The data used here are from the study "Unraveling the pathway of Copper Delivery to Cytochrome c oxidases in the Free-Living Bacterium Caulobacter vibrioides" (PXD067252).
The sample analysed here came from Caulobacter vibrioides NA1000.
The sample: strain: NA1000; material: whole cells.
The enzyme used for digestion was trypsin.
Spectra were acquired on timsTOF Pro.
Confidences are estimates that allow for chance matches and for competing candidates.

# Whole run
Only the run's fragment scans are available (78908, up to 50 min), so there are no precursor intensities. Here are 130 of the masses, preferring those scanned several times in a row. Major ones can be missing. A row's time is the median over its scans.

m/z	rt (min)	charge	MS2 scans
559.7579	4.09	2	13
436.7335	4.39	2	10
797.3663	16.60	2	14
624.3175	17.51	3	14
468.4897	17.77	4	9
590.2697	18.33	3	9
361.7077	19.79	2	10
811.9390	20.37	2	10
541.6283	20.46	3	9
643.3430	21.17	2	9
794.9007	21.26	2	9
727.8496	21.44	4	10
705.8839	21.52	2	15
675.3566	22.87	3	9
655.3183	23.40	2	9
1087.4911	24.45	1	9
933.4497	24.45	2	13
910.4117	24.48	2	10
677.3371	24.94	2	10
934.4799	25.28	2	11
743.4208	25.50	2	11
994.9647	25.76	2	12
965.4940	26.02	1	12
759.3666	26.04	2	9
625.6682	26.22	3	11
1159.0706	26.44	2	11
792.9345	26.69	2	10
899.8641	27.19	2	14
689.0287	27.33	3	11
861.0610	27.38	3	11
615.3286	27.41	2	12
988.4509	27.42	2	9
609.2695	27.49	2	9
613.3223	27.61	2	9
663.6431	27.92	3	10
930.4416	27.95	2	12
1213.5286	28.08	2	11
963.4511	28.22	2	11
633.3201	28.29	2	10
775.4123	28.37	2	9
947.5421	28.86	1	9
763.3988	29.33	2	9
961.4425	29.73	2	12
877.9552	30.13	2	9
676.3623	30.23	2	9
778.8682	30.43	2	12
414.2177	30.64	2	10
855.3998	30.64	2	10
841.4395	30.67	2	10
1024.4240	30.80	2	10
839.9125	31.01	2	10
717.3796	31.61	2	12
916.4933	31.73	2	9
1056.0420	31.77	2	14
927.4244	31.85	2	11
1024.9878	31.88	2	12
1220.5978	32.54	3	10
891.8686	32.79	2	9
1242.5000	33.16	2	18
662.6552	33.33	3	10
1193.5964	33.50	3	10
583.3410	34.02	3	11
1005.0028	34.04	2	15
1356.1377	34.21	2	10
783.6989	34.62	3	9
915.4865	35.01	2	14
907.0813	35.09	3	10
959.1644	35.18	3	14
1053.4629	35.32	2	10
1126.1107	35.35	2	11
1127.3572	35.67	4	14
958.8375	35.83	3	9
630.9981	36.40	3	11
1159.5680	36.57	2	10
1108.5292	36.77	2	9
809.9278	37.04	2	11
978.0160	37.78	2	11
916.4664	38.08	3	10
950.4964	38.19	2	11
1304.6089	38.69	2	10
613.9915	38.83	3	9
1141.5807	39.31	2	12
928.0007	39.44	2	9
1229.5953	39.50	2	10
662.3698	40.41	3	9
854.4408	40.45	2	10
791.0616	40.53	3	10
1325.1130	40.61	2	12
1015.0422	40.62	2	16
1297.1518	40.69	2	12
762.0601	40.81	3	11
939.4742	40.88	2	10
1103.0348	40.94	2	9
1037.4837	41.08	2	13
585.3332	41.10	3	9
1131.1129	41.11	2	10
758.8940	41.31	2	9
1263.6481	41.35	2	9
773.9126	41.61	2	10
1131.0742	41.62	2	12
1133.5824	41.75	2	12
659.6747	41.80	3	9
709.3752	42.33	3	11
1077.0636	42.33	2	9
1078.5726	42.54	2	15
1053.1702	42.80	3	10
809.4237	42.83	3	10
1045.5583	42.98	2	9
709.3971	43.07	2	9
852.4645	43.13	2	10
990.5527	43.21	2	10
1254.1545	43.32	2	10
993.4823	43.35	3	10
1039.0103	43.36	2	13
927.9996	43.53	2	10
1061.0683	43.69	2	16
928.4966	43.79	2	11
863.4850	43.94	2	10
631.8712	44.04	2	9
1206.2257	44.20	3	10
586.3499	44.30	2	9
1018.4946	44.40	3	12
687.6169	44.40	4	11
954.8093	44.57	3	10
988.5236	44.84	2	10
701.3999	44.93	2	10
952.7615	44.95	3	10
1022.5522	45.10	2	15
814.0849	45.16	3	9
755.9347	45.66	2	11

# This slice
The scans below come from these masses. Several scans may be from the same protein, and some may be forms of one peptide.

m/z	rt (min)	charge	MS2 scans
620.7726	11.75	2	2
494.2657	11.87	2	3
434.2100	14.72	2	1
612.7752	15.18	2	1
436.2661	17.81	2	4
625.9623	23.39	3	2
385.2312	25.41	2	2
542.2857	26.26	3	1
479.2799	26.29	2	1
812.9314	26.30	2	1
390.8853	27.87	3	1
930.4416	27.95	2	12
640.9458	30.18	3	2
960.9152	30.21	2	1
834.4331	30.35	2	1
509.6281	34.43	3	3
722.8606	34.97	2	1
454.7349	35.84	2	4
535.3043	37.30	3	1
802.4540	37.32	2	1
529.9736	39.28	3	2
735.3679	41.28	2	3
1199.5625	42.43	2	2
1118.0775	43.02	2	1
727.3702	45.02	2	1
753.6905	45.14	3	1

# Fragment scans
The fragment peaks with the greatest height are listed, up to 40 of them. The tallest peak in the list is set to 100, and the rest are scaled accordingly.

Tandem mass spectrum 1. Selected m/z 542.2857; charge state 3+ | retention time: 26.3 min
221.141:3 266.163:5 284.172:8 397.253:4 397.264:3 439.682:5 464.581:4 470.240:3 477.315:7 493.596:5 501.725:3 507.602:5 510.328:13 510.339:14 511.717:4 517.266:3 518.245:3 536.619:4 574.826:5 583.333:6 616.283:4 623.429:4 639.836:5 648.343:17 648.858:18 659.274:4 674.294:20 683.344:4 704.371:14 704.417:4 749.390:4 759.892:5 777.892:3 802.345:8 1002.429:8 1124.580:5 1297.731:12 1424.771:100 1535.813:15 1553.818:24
Annotated peaks: y11 (1424.77), y12 (1553.82), y10 2+ (648.86), y12-H2O (1535.81), y11-NH3 2+ (704.37), y4 (510.34), b8 (1002.43), y2 (284.17), int. LLLH (477.32), y9 2+ (583.33), y2-H2O (266.16), y9-NH3 2+ (574.83), b5 (616.28), y5 (623.43), y3 (397.25), precursor-NH3 3+ (536.62), b8 2+ (501.73)
Interpretation: AEQMREEQLLLHK
Confidence: 0.99
Source protein: Uncharacterized protein (CCNA_00318, A0A0H3C499)

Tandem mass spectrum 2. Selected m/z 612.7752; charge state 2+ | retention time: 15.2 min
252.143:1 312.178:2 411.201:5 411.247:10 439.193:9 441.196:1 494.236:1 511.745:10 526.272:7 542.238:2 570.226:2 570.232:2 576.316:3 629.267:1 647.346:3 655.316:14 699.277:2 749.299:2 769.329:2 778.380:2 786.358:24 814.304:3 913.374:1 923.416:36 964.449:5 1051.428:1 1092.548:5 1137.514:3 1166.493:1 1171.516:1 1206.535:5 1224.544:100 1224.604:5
Annotated peaks: precursor (1224.54), y7 (923.42), y6 (786.36), y5 (655.32), y8 2+ (511.75), y3 (411.25), b4 (439.19), y4 (526.27), a4 (411.20), b7 (814.30), y9 (1137.51), y6-NH3 (769.33), b6 (699.28), y2 (312.18), a5 (542.24), b5 (570.23), b8 (913.37)
Interpretation: SDVHMEDVHR
Confidence: 0.99
Source protein: Dihydroxy-acid dehydratase (ilvD, B8H367)

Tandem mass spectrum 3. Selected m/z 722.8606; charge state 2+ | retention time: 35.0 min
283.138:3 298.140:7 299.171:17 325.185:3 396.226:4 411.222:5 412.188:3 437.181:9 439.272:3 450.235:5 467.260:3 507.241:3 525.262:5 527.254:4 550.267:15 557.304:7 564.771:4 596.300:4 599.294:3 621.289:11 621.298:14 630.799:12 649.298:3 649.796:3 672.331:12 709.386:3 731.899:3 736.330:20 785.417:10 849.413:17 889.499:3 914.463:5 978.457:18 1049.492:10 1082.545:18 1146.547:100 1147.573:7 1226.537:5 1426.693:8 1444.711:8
Annotated peaks: y10 (1146.55), y6 (736.33), y10-CH4SO (1082.55), y8 (978.46), y7 (849.41), b3 (299.17), y4 (550.27), y5 (621.30), y6-CH4SO (672.33), y11 2+ (630.80), y9 (1049.49), y7-CH4SO (785.42), y3 (437.18), precursor (1444.71), int. PAE (298.14), y5-CH4SO (557.30), b5-NH3 (450.24), int. PAEL (411.22), y8-CH4SO (914.46), b6 (596.30), b4 (396.23), y10-H2O 2+ (564.77), b7 (709.39), b5 (467.26), int. ANP (283.14)
Interpretation: LANPAELDALM[Oxidation]DR
Confidence: 0.99
Source protein: Glycine cleavage system H protein (gcvH, B8H4V5)

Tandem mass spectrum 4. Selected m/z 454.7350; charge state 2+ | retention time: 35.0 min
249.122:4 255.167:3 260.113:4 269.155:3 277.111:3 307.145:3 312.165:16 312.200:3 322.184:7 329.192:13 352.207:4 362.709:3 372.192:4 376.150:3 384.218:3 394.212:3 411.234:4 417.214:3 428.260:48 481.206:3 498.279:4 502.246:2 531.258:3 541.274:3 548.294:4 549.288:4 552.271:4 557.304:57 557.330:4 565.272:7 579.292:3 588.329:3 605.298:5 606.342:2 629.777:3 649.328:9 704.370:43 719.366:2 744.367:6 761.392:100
Annotated peaks: y7 (761.39), y5 (557.30), y4 (428.26), y6 (704.37), y3-NH3 (312.17), y3 (329.19), y7-NH3 (744.37), y4-NH3 (411.23), y7-H2O 2+ (372.19), b4 (481.21)
Interpretation: FGFEVGPR
Confidence: 0.99
Source protein: NAD(P)H-quinone reductase (CCNA_00279, A0A0H3C375)

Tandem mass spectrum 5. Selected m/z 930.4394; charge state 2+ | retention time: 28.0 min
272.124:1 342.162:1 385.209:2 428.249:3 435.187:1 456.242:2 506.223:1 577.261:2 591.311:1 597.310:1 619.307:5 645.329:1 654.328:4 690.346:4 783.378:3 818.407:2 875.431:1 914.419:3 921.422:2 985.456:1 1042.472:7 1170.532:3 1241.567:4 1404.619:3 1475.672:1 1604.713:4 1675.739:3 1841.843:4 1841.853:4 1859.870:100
Annotated peaks: precursor (1859.87), y10 (1042.47), b6 (619.31), y6 (654.33), b7 (690.35), y15 (1604.71), y12 (1241.57), y11 (1170.53), a5 (428.25), y16 (1675.74), y8 (914.42), y7 (783.38), y13 (1404.62), b4 (385.21), precursor-H2O 2+ (921.42), y11-NH3 2+ (577.26), b5 (456.24), b8 (818.41), y9 (985.46), int. AEA (272.12), b9 (875.43), y14 (1475.67), int. AEAY (435.19), a6 (591.31), y5 (597.31)
Interpretation: ALAEAYAQGAMEGGHEVR
Confidence: 0.99
Source protein: NAD(P)H-quinone reductase (CCNA_00279, A0A0H3C375)

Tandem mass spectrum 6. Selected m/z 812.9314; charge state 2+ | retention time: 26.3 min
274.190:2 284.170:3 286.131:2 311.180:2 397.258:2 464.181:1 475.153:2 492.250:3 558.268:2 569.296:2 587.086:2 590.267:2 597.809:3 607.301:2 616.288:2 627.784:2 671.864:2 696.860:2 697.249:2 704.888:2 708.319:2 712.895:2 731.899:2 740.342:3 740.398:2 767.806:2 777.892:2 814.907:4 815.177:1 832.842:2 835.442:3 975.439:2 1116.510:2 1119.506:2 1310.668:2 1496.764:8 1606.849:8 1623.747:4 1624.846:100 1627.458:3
Same neutral mass as scan 1, in a different charge state and at about the same time. Shared peaks include scan 1's b5, y2 and y3.
Annotated peaks: precursor (1624.85), y2 (284.17), y3 (397.26), y11 2+ (712.90), b9 2+ (558.27), b5 (616.29)
Interpretation: AEQMREEQLLLHK
Confidence: 0.90
Source protein: Uncharacterized protein (CCNA_00318, A0A0H3C499)

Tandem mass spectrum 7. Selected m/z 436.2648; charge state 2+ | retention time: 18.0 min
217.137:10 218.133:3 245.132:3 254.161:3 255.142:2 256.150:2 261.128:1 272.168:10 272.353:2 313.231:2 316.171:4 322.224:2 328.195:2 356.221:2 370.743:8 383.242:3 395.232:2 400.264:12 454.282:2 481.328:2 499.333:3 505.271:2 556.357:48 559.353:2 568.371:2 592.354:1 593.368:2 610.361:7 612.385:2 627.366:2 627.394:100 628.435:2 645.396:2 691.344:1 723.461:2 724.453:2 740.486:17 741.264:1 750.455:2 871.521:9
Annotated peaks: y6 (627.39), y5 (556.36), y7 (740.49), y3 (400.26), y2 (272.17), a2 (217.14), precursor (871.52), y7 2+ (370.74), y6-NH3 (610.36), b3 (316.17), y2-H2O (254.16), b2 (245.13), y4 (499.33), y3-NH3 (383.24), y7-NH3 (723.46), y2-NH3 (255.14), y4-H2O (481.33)
Interpretation: MLAGVKPR
Confidence: 0.99
Source protein: NAD(P)H-quinone reductase (CCNA_00279, A0A0H3C375)

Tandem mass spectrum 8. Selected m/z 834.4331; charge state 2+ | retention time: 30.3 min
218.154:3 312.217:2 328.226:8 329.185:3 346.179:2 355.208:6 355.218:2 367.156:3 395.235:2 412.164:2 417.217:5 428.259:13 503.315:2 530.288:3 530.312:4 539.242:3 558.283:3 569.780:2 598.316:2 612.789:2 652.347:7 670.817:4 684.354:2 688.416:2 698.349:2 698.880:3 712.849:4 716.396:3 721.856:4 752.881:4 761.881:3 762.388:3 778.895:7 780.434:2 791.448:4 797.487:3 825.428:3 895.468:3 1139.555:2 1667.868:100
Annotated peaks: precursor (1667.87), b3 (328.23), y6 (652.35), y3 (355.21), y13-NH3 2+ (712.85), y12 2+ (670.82), b14-NH3 2+ (752.88), precursor-H2O 2+ (825.43), y8 (895.47), y2 (218.15), y7 (780.43), y10 2+ (569.78)
Interpretation: LLTMAGWDKPAEHAK
Confidence: 0.99
Source protein: Zinc metalloprotease (CCNA_03619, A0A0H3CCN8)

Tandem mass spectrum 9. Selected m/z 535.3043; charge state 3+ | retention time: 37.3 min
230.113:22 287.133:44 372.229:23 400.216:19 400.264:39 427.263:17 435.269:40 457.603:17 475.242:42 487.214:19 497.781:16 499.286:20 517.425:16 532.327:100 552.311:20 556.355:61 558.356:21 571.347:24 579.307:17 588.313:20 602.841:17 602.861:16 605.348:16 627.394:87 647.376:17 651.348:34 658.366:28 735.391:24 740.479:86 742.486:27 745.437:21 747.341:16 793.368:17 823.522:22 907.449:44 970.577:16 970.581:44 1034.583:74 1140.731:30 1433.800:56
Against scan 7, the neutral mass is about 732.38 Da heavier. The peaks in common include that scan's y3, y5, y6 and y7.
Annotated peaks: y6 (627.39), y7 (740.48), y9 (1034.58), y5 (556.36), y13 (1433.80), y9-CH4SO (970.58), int. TQG (287.13), y3 (400.26), b13-NH3 2+ (658.37), b6-H2O (552.31), b4 (400.22), y11 2+ (602.84)
Interpretation: AVTQGIFM[Oxidation]LAGVKPR
Confidence: 0.99
Source protein: NAD(P)H-quinone reductase (CCNA_00279, A0A0H3C375)

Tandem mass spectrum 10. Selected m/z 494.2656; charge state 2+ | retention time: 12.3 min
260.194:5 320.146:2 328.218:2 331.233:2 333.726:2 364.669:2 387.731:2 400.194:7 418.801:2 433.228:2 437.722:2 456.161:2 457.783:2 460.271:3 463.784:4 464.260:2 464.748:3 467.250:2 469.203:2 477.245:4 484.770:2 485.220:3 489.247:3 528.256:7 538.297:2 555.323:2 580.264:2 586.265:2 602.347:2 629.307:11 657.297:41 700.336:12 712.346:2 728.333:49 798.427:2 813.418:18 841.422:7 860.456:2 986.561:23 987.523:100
Annotated peaks: precursor (987.52), b8 (728.33), b7 (657.30), a9 (813.42), a8 (700.34), b4 (400.19), b9 (841.42), b6 (528.26), y2 (260.19), y4 (460.27), b7-H2O 2+ (320.15), y3 (331.23), b8 2+ (364.67)
Interpretation: ARGDAGEALK
Confidence: 0.99
Source protein: Fumarylacetoacetate hydrolase family protein (xylX, A0A0H3C4T2)

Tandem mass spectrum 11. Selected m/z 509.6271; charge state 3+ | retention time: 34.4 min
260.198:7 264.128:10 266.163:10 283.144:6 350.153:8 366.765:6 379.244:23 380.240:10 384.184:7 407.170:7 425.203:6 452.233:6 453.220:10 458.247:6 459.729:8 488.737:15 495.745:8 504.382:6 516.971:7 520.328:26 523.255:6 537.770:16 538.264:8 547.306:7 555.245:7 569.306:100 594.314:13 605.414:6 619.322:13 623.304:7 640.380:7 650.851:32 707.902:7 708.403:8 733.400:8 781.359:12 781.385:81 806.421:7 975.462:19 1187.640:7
Annotated peaks: y5 (569.31), y7 (781.39), y12 2+ (650.85), y9 (975.46), y10 2+ (537.77), y11 2+ (594.31), y8 2+ (459.73), y3-NH3 (384.18), y11 (1187.64), int. GHPD (407.17)
Interpretation: ILILVGHPDPAPER
Confidence: 0.99
Source protein: NAD(P)H-quinone reductase (CCNA_00279, A0A0H3C375)

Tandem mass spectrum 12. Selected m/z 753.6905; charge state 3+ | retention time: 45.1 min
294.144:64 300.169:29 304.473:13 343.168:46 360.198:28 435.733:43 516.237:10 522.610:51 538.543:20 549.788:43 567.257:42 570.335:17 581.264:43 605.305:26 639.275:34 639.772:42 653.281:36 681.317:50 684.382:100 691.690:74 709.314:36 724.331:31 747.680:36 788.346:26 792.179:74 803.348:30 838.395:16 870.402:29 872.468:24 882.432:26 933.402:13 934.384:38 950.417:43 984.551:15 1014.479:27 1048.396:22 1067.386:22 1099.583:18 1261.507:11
Annotated peaks: y6 (684.38), y3-NH3 (343.17), y7 2+ (435.73), y9 2+ (549.79), b9 2+ (581.26), precursor-H2O 3+ (747.68), y3 (360.20), b12 2+ (788.35), y5 (570.34), b7 (933.40)
Interpretation: QC[Carbamidomethyl]RDELMDLDLWNPLGQR
Confidence: 0.90
Source protein: Uncharacterized protein (CCNA_00318, A0A0H3C499)

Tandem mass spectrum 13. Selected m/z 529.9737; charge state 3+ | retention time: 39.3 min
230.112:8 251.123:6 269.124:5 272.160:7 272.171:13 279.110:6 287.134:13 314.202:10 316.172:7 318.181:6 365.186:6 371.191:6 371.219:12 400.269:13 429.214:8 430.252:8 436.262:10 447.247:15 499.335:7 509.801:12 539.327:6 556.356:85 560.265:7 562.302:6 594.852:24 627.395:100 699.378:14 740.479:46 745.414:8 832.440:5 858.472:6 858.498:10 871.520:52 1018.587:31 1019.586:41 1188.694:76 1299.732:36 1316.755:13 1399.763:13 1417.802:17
Relative to scan 9, the neutral mass is about 15.99 Da lighter. Recurring here: scan 9's y3, y5, y6 and y7. Shifted by that mass, divided by the ion's charge: scan 9's y9 to 1018.59, y11 2+ to 594.85, y13 to 1417.80.
Annotated peaks: y6 (627.40), y5 (556.36), y11 (1188.69), y8 (871.52), y7 (740.48), y9 (1018.59), y11 2+ (594.85), y13 (1417.80), b7-H2O (699.38), int. TQG (287.13), y2 (272.17), b13 (1316.76), y3 (400.27), y9 2+ (509.80), y8 2+ (436.26), y6 2+ (314.20), int. TQ (230.11), b3 (272.16), int. MLA (316.17), y4 (499.34), y5-NH3 (539.33), int. GIF (318.18), int. TQG-H2O (269.12)
Interpretation: AVTQGIFMLAGVKPR
Confidence: 0.99
Source protein: NAD(P)H-quinone reductase (CCNA_00279, A0A0H3C375)

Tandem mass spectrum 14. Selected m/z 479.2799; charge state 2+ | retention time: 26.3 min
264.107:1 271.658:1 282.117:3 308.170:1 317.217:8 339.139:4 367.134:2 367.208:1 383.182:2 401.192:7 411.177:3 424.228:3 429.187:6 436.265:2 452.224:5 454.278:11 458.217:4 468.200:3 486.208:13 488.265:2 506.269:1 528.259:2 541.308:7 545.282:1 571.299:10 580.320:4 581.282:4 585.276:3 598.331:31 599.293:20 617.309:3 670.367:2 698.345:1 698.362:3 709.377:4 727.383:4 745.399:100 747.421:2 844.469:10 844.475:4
Annotated peaks: y7 (745.40), y6 (598.33), y4 (454.28), y8 (844.47), y3 (317.22), y5 (541.31), int. FGSH (429.19), y7-H2O (727.38), int. GSHG (339.14), y6-H2O (580.32), b7 (698.36), int. GSH (282.12), y4-H2O (436.27), a7 (670.37), int. GSH-H2O (264.11), int. HGL (308.17)
Interpretation: LVFGSHGLK
Confidence: 0.99
Source protein: NAD(P)H-quinone reductase (CCNA_00279, A0A0H3C375)

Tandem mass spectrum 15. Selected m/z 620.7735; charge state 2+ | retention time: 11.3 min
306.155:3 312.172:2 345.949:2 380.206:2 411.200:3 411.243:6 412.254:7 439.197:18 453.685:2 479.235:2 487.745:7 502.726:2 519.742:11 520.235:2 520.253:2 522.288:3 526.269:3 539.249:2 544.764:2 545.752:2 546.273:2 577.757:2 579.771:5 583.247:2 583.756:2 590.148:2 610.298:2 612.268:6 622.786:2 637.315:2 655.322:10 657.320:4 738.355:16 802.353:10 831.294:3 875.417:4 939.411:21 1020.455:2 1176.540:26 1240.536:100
Relative to scan 2, this peptide measures about 16.00 Da heavier. Recurring here: scan 2's b4, y2, y3, y4 and y5. Shifted by that mass, divided by the ion's charge: that scan's y6 to 802.35, y7 to 939.41, y8 2+ to 519.74.
Annotated peaks: precursor (1240.54), y7 (939.41), b4 (439.20), y6-CH4SO (738.36), y8 2+ (519.74), y5 (655.32), y6 (802.35), y8-CH4SO 2+ (487.75), y3 (411.24), precursor-NH3 2+ (612.27), y7-CH4SO (875.42), a4 (411.20), y4 (526.27), y8-H2O (1020.46), y2 (312.17), y5-H2O (637.32)
Interpretation: SDVHM[Oxidation]EDVHR
Confidence: 0.99
Source protein: Dihydroxy-acid dehydratase (ilvD, B8H367)

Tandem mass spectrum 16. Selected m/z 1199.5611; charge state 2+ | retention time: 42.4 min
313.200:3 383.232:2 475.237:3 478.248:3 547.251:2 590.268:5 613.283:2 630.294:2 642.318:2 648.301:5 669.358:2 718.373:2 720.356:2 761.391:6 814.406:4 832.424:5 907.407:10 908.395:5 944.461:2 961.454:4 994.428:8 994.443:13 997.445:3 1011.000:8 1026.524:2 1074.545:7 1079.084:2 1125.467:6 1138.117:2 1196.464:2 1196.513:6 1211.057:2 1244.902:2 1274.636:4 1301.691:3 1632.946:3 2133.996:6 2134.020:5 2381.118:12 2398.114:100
Annotated peaks: precursor (2398.11), y8 (994.44), y7 (907.41), b10 (1074.55), b7 (761.39), y19 (2134.00), y10 (1196.51), y9 (1125.47), b8 (832.42), y4 (590.27), b6 (648.30), b9 (961.45), b8-H2O (814.41), y3 (475.24), b5 (547.25), b6-H2O (630.29), int. PATL (383.23)
Interpretation: TYNPATLAELQAMSPGYDWNR
Confidence: 0.99
Source protein: Zinc metalloprotease (CCNA_03619, A0A0H3CCN8)

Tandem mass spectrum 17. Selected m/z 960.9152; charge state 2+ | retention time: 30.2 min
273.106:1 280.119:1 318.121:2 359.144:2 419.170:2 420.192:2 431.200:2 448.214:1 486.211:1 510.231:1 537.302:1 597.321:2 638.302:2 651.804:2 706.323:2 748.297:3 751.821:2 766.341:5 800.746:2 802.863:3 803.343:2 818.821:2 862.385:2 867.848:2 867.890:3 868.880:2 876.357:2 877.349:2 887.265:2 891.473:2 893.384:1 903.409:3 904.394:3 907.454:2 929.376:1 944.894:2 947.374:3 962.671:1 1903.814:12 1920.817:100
Annotated peaks: precursor (1920.82), y6 (766.34), b6 (748.30), y7 (903.41), y15 2+ (867.89), b7 (876.36), y3-NH3 (420.19), y13 2+ (751.82), b3 (419.17), b8-H2O (929.38)
Interpretation: WMTAEEQAAHEAEFDR
Confidence: 0.90
Source protein: Uncharacterized protein (CCNA_00318, A0A0H3C499)

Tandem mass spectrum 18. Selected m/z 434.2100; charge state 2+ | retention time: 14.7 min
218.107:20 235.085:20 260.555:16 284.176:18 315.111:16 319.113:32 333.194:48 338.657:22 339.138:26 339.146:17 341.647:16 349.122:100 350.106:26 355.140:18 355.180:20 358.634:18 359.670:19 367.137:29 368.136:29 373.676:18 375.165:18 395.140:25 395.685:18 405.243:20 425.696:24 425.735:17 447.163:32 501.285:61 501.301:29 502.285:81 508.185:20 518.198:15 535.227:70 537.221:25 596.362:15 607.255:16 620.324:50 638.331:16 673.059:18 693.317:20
Annotated peaks: b3-H2O (349.12), b5 (535.23), y4 (501.29), y2 (333.19), b4-NH3 (447.16), b3 (367.14), a3 (339.14), b3-NH3 (350.11), precursor-NH3 2+ (425.70), int. PAW (355.18), y5 (638.33), b5-NH3 (518.20)
Interpretation: DNHPAWK
Confidence: 0.90
Source protein: Uncharacterized protein (CCNA_00318, A0A0H3C499)

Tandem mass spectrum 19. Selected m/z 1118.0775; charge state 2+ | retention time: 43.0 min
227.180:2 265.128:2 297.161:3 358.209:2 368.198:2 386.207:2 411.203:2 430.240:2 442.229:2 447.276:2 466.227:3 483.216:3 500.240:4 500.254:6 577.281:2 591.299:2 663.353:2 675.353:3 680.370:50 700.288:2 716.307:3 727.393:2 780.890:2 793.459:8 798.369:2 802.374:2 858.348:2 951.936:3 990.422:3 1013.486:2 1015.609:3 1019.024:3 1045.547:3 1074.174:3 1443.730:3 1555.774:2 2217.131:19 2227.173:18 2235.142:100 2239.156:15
Annotated peaks: precursor (2235.14), y6 (680.37), y7 (793.46), b4-H2O (297.16), b6-H2O (483.22), a5 (358.21), b5 (386.21), b8 (727.39), b15 (1555.77), b5-H2O (368.20), y6-NH3 (663.35)
Interpretation: AATAADLINENATWLPPDPVR
Confidence: 0.60
Source protein: Uncharacterized protein (CCNA_00318, A0A0H3C499), if the peptide is right

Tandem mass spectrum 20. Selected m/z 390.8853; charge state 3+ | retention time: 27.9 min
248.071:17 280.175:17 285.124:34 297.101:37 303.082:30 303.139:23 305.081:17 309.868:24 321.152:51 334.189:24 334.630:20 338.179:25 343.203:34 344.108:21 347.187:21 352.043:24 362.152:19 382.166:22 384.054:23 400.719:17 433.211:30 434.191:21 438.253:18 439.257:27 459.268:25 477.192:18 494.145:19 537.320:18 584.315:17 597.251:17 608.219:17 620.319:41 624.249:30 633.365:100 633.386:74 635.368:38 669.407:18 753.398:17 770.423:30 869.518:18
Annotated peaks: y5 (633.37), y2-NH3 (321.15), y6 (770.42), y2 (338.18), int. PVH (334.19), y6-NH3 (753.40)
Interpretation: FGPVHPVVYR
Confidence: 0.90
Source protein: Antitoxin SocA (socA, A0A0H3CCP8)

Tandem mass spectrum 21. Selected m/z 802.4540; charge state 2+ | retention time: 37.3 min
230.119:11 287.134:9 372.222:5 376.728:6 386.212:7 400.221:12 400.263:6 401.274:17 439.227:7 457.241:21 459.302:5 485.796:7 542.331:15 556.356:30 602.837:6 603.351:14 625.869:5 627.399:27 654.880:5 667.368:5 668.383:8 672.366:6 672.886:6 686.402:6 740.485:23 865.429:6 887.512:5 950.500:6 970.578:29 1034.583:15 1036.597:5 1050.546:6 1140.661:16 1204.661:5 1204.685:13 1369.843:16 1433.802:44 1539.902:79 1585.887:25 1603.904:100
The same neutral mass as scan 9, at another charge and at about the same time. Shared peaks include scan 9's b4, y3, y5, y6, y7, y9, y11 2+ and y13.
Annotated peaks: precursor (1603.90), y13 (1433.80), y5 (556.36), y9-CH4SO (970.58), y6 (627.40), y7 (740.49), b5 (457.24), y9 (1034.58), y11 (1204.69), b4 (400.22), int. TQG (287.13), b5-H2O (439.23), y3 (400.26), y11 2+ (602.84), b12 (1204.66), a4 (372.22), y8 (887.51)
Interpretation: AVTQGIFM[Oxidation]LAGVKPR
Confidence: 0.99
Source protein: NAD(P)H-quinone reductase (CCNA_00279, A0A0H3C375)

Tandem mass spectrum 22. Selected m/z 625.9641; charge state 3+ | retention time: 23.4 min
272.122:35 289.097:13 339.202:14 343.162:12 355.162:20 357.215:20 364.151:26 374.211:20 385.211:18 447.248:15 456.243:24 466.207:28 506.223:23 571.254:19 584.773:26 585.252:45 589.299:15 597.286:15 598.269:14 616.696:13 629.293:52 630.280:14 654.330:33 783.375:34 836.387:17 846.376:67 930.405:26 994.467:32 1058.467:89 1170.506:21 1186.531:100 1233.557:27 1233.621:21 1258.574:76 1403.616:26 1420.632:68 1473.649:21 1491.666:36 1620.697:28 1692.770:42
Against scan 5, this peptide measures about 16.01 Da heavier. The peaks in common include that scan's b4, b5, y6 and y7. Moved by the same mass: that scan's y8 to 930.41, y10 to 1058.47, y11 to 1186.53, y13 to 1420.63, y14 to 1491.67.
Annotated peaks: y11 (1186.53), y10 (1058.47), y13 (1420.63), y16 2+ (846.38), y12 2+ (629.29), y11-NH3 2+ (585.25), y14 (1491.67), int. AEA (272.12), y7 (783.38), y6 (654.33), y10-CH4SO (994.47), y15 (1620.70), int. EAY (364.15), y8 (930.41), y11-H2O 2+ (584.77), y13-NH3 (1403.62), b5 (456.24), b15 (1473.65), a4 (357.22), b4 (385.21), y12-CH4SO 2+ (597.29)
Interpretation: ALAEAYAQGAM[Oxidation]EGGHEVR
Confidence: 0.99
Source protein: NAD(P)H-quinone reductase (CCNA_00279, A0A0H3C375)

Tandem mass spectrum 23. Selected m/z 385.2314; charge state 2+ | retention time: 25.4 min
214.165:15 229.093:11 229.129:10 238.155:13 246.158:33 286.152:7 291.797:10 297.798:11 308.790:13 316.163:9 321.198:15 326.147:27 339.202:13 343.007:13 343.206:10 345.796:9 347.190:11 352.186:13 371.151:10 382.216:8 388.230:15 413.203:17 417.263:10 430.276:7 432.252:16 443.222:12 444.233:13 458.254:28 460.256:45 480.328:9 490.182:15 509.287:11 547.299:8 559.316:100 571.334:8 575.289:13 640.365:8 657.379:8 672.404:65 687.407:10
Annotated peaks: y5 (559.32), y6 (672.40)
Interpretation: PLSPLSR
Confidence: 0.40
Source protein: Secreted pectate lyase-family protein (CCNA_02115, A0A0H3C9J7), if the peptide is right

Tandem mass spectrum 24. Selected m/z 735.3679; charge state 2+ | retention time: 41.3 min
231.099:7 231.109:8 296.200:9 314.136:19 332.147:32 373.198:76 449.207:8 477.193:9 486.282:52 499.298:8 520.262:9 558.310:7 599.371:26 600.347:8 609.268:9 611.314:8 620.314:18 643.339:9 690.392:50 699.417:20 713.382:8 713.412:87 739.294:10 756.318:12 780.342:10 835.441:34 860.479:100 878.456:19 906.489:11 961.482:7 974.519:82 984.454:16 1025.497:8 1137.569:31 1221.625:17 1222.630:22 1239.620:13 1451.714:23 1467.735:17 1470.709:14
Annotated peaks: y6 (690.39), y8 (878.46), y11 2+ (620.31), y11 (1239.62), b7 (780.34), y11-H2O 2+ (611.31), y9 (1025.50)
Interpretation: MVLTM[Oxidation]GMPSAIFR
Confidence: 0.90
Source protein: NAD(P)H-quinone reductase (CCNA_00279, A0A0H3C375)

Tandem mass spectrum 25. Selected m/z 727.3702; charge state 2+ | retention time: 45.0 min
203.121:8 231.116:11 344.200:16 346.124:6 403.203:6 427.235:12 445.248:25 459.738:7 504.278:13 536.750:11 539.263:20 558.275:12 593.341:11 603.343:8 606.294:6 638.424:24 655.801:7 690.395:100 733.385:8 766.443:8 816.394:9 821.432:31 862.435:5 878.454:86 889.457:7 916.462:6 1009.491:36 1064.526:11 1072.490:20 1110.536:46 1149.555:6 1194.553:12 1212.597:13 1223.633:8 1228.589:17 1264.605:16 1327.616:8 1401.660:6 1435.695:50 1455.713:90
Relative to scan 24, this peptide measures about 16.00 Da lighter. Shared peaks include that scan's y6 and y8. Moved by the same mass: scan 24's y9 to 1009.49, y11 to 1223.63.
Annotated peaks: y6 (690.40), y8 (878.45), y10 (1110.54), y9 (1009.49), y7 (821.43), b4 (445.25), b3 (344.20), b5-H2O (558.28), b4-H2O (427.24), b2 (231.12), y5 (593.34), a2 (203.12), y11 (1223.63), int. LTMG (403.20)
Interpretation: MVLTMGMPSAIFR
Confidence: 0.99
Source protein: NAD(P)H-quinone reductase (CCNA_00279, A0A0H3C375)

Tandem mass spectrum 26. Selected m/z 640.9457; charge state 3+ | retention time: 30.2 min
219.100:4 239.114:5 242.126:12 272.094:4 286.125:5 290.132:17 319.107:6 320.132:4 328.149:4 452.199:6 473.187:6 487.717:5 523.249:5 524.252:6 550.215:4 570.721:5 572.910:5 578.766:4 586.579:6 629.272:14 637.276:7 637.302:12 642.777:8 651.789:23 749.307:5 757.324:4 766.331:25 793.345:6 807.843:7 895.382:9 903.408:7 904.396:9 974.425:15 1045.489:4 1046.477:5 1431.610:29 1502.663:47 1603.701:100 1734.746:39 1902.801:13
Annotated peaks: y14 (1603.70), y13 (1502.66), y15 (1734.75), y12 (1431.61), y6 (766.33), y11 2+ (651.79), a2 (290.13), y8 (974.43), y5 (637.30), b11 2+ (642.78), b14-NH3 2+ (807.84), y7 (903.41), y7 2+ (452.20), y14-H2O 2+ (793.35), y9 2+ (523.25), y6-NH3 (749.31), y8 2+ (487.72), y10-NH3 2+ (578.77), y9 (1045.49)
Interpretation: WMTAEEQAAHEAEFDR
Confidence: 0.99
Source protein: Uncharacterized protein (CCNA_00318, A0A0H3C499)

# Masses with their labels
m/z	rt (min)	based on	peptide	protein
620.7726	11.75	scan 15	SDVHM[Oxidation]EDVHR	ilvD
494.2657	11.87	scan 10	ARGDAGEALK	xylX
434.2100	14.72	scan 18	DNHPAWK	Uncharacterized protein (A0A0H3C499)
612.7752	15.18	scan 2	SDVHMEDVHR	ilvD
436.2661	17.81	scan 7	MLAGVKPR	NAD(P)H-quinone reductase (A0A0H3C375)
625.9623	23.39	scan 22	ALAEAYAQGAM[Oxidation]EGGHEVR	NAD(P)H-quinone reductase (A0A0H3C375)
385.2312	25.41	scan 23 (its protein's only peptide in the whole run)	PLSPLSR (only a guess)	Secreted pectate lyase-family protein (A0A0H3C9J7), if the peptide is right (rests on one peptide)
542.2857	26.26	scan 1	AEQMREEQLLLHK	Uncharacterized protein (A0A0H3C499)
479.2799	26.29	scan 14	LVFGSHGLK	NAD(P)H-quinone reductase (A0A0H3C375)
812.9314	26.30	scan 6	AEQMREEQLLLHK	Uncharacterized protein (A0A0H3C499)
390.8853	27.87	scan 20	FGPVHPVVYR	socA
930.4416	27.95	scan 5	ALAEAYAQGAMEGGHEVR	NAD(P)H-quinone reductase (A0A0H3C375)
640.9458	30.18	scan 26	WMTAEEQAAHEAEFDR	Uncharacterized protein (A0A0H3C499)
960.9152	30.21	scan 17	WMTAEEQAAHEAEFDR	Uncharacterized protein (A0A0H3C499)
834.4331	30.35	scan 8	LLTMAGWDKPAEHAK	Zinc metalloprotease (A0A0H3CCN8)
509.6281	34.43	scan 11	ILILVGHPDPAPER	NAD(P)H-quinone reductase (A0A0H3C375)
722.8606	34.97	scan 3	LANPAELDALM[Oxidation]DR	gcvH
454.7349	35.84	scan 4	FGFEVGPR	NAD(P)H-quinone reductase (A0A0H3C375)
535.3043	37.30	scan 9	AVTQGIFM[Oxidation]LAGVKPR	NAD(P)H-quinone reductase (A0A0H3C375)
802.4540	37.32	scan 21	AVTQGIFM[Oxidation]LAGVKPR	NAD(P)H-quinone reductase (A0A0H3C375)
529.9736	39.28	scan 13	AVTQGIFMLAGVKPR	NAD(P)H-quinone reductase (A0A0H3C375)
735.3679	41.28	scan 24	MVLTM[Oxidation]GMPSAIFR	NAD(P)H-quinone reductase (A0A0H3C375)
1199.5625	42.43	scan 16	TYNPATLAELQAMSPGYDWNR	Zinc metalloprotease (A0A0H3CCN8)
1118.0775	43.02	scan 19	AATAADLINENATWLPPDPVR (uncertain)	Uncharacterized protein (A0A0H3C499), if the peptide is right
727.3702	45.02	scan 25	MVLTMGMPSAIFR	NAD(P)H-quinone reductase (A0A0H3C375)
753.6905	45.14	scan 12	QC[Carbamidomethyl]RDELMDLDLWNPLGQR	Uncharacterized protein (A0A0H3C499)

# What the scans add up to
- Scans 1, 6, 12, 17, 18 and 26: 4 peptides of Uncharacterized protein (CCNA_00318, A0A0H3C499). These scans cover residues 86-101, 104-116, 234-251 and 257-263 of its 319 residues. Scan 19 may belong here too.
- Scans 4, 5, 7, 9, 11, 13, 14, 21, 22, 24 and 25: 7 peptides of NAD(P)H-quinone reductase (CCNA_00279, A0A0H3C375). These scans cover residues 8-21, 25-42, 109-116 and 129-165 of its 196 residues.
- Scans 8 and 16: 2 peptides of Zinc metalloprotease (CCNA_03619, A0A0H3CCN8). These scans cover residues 238-252 and 277-297 of its 706 residues.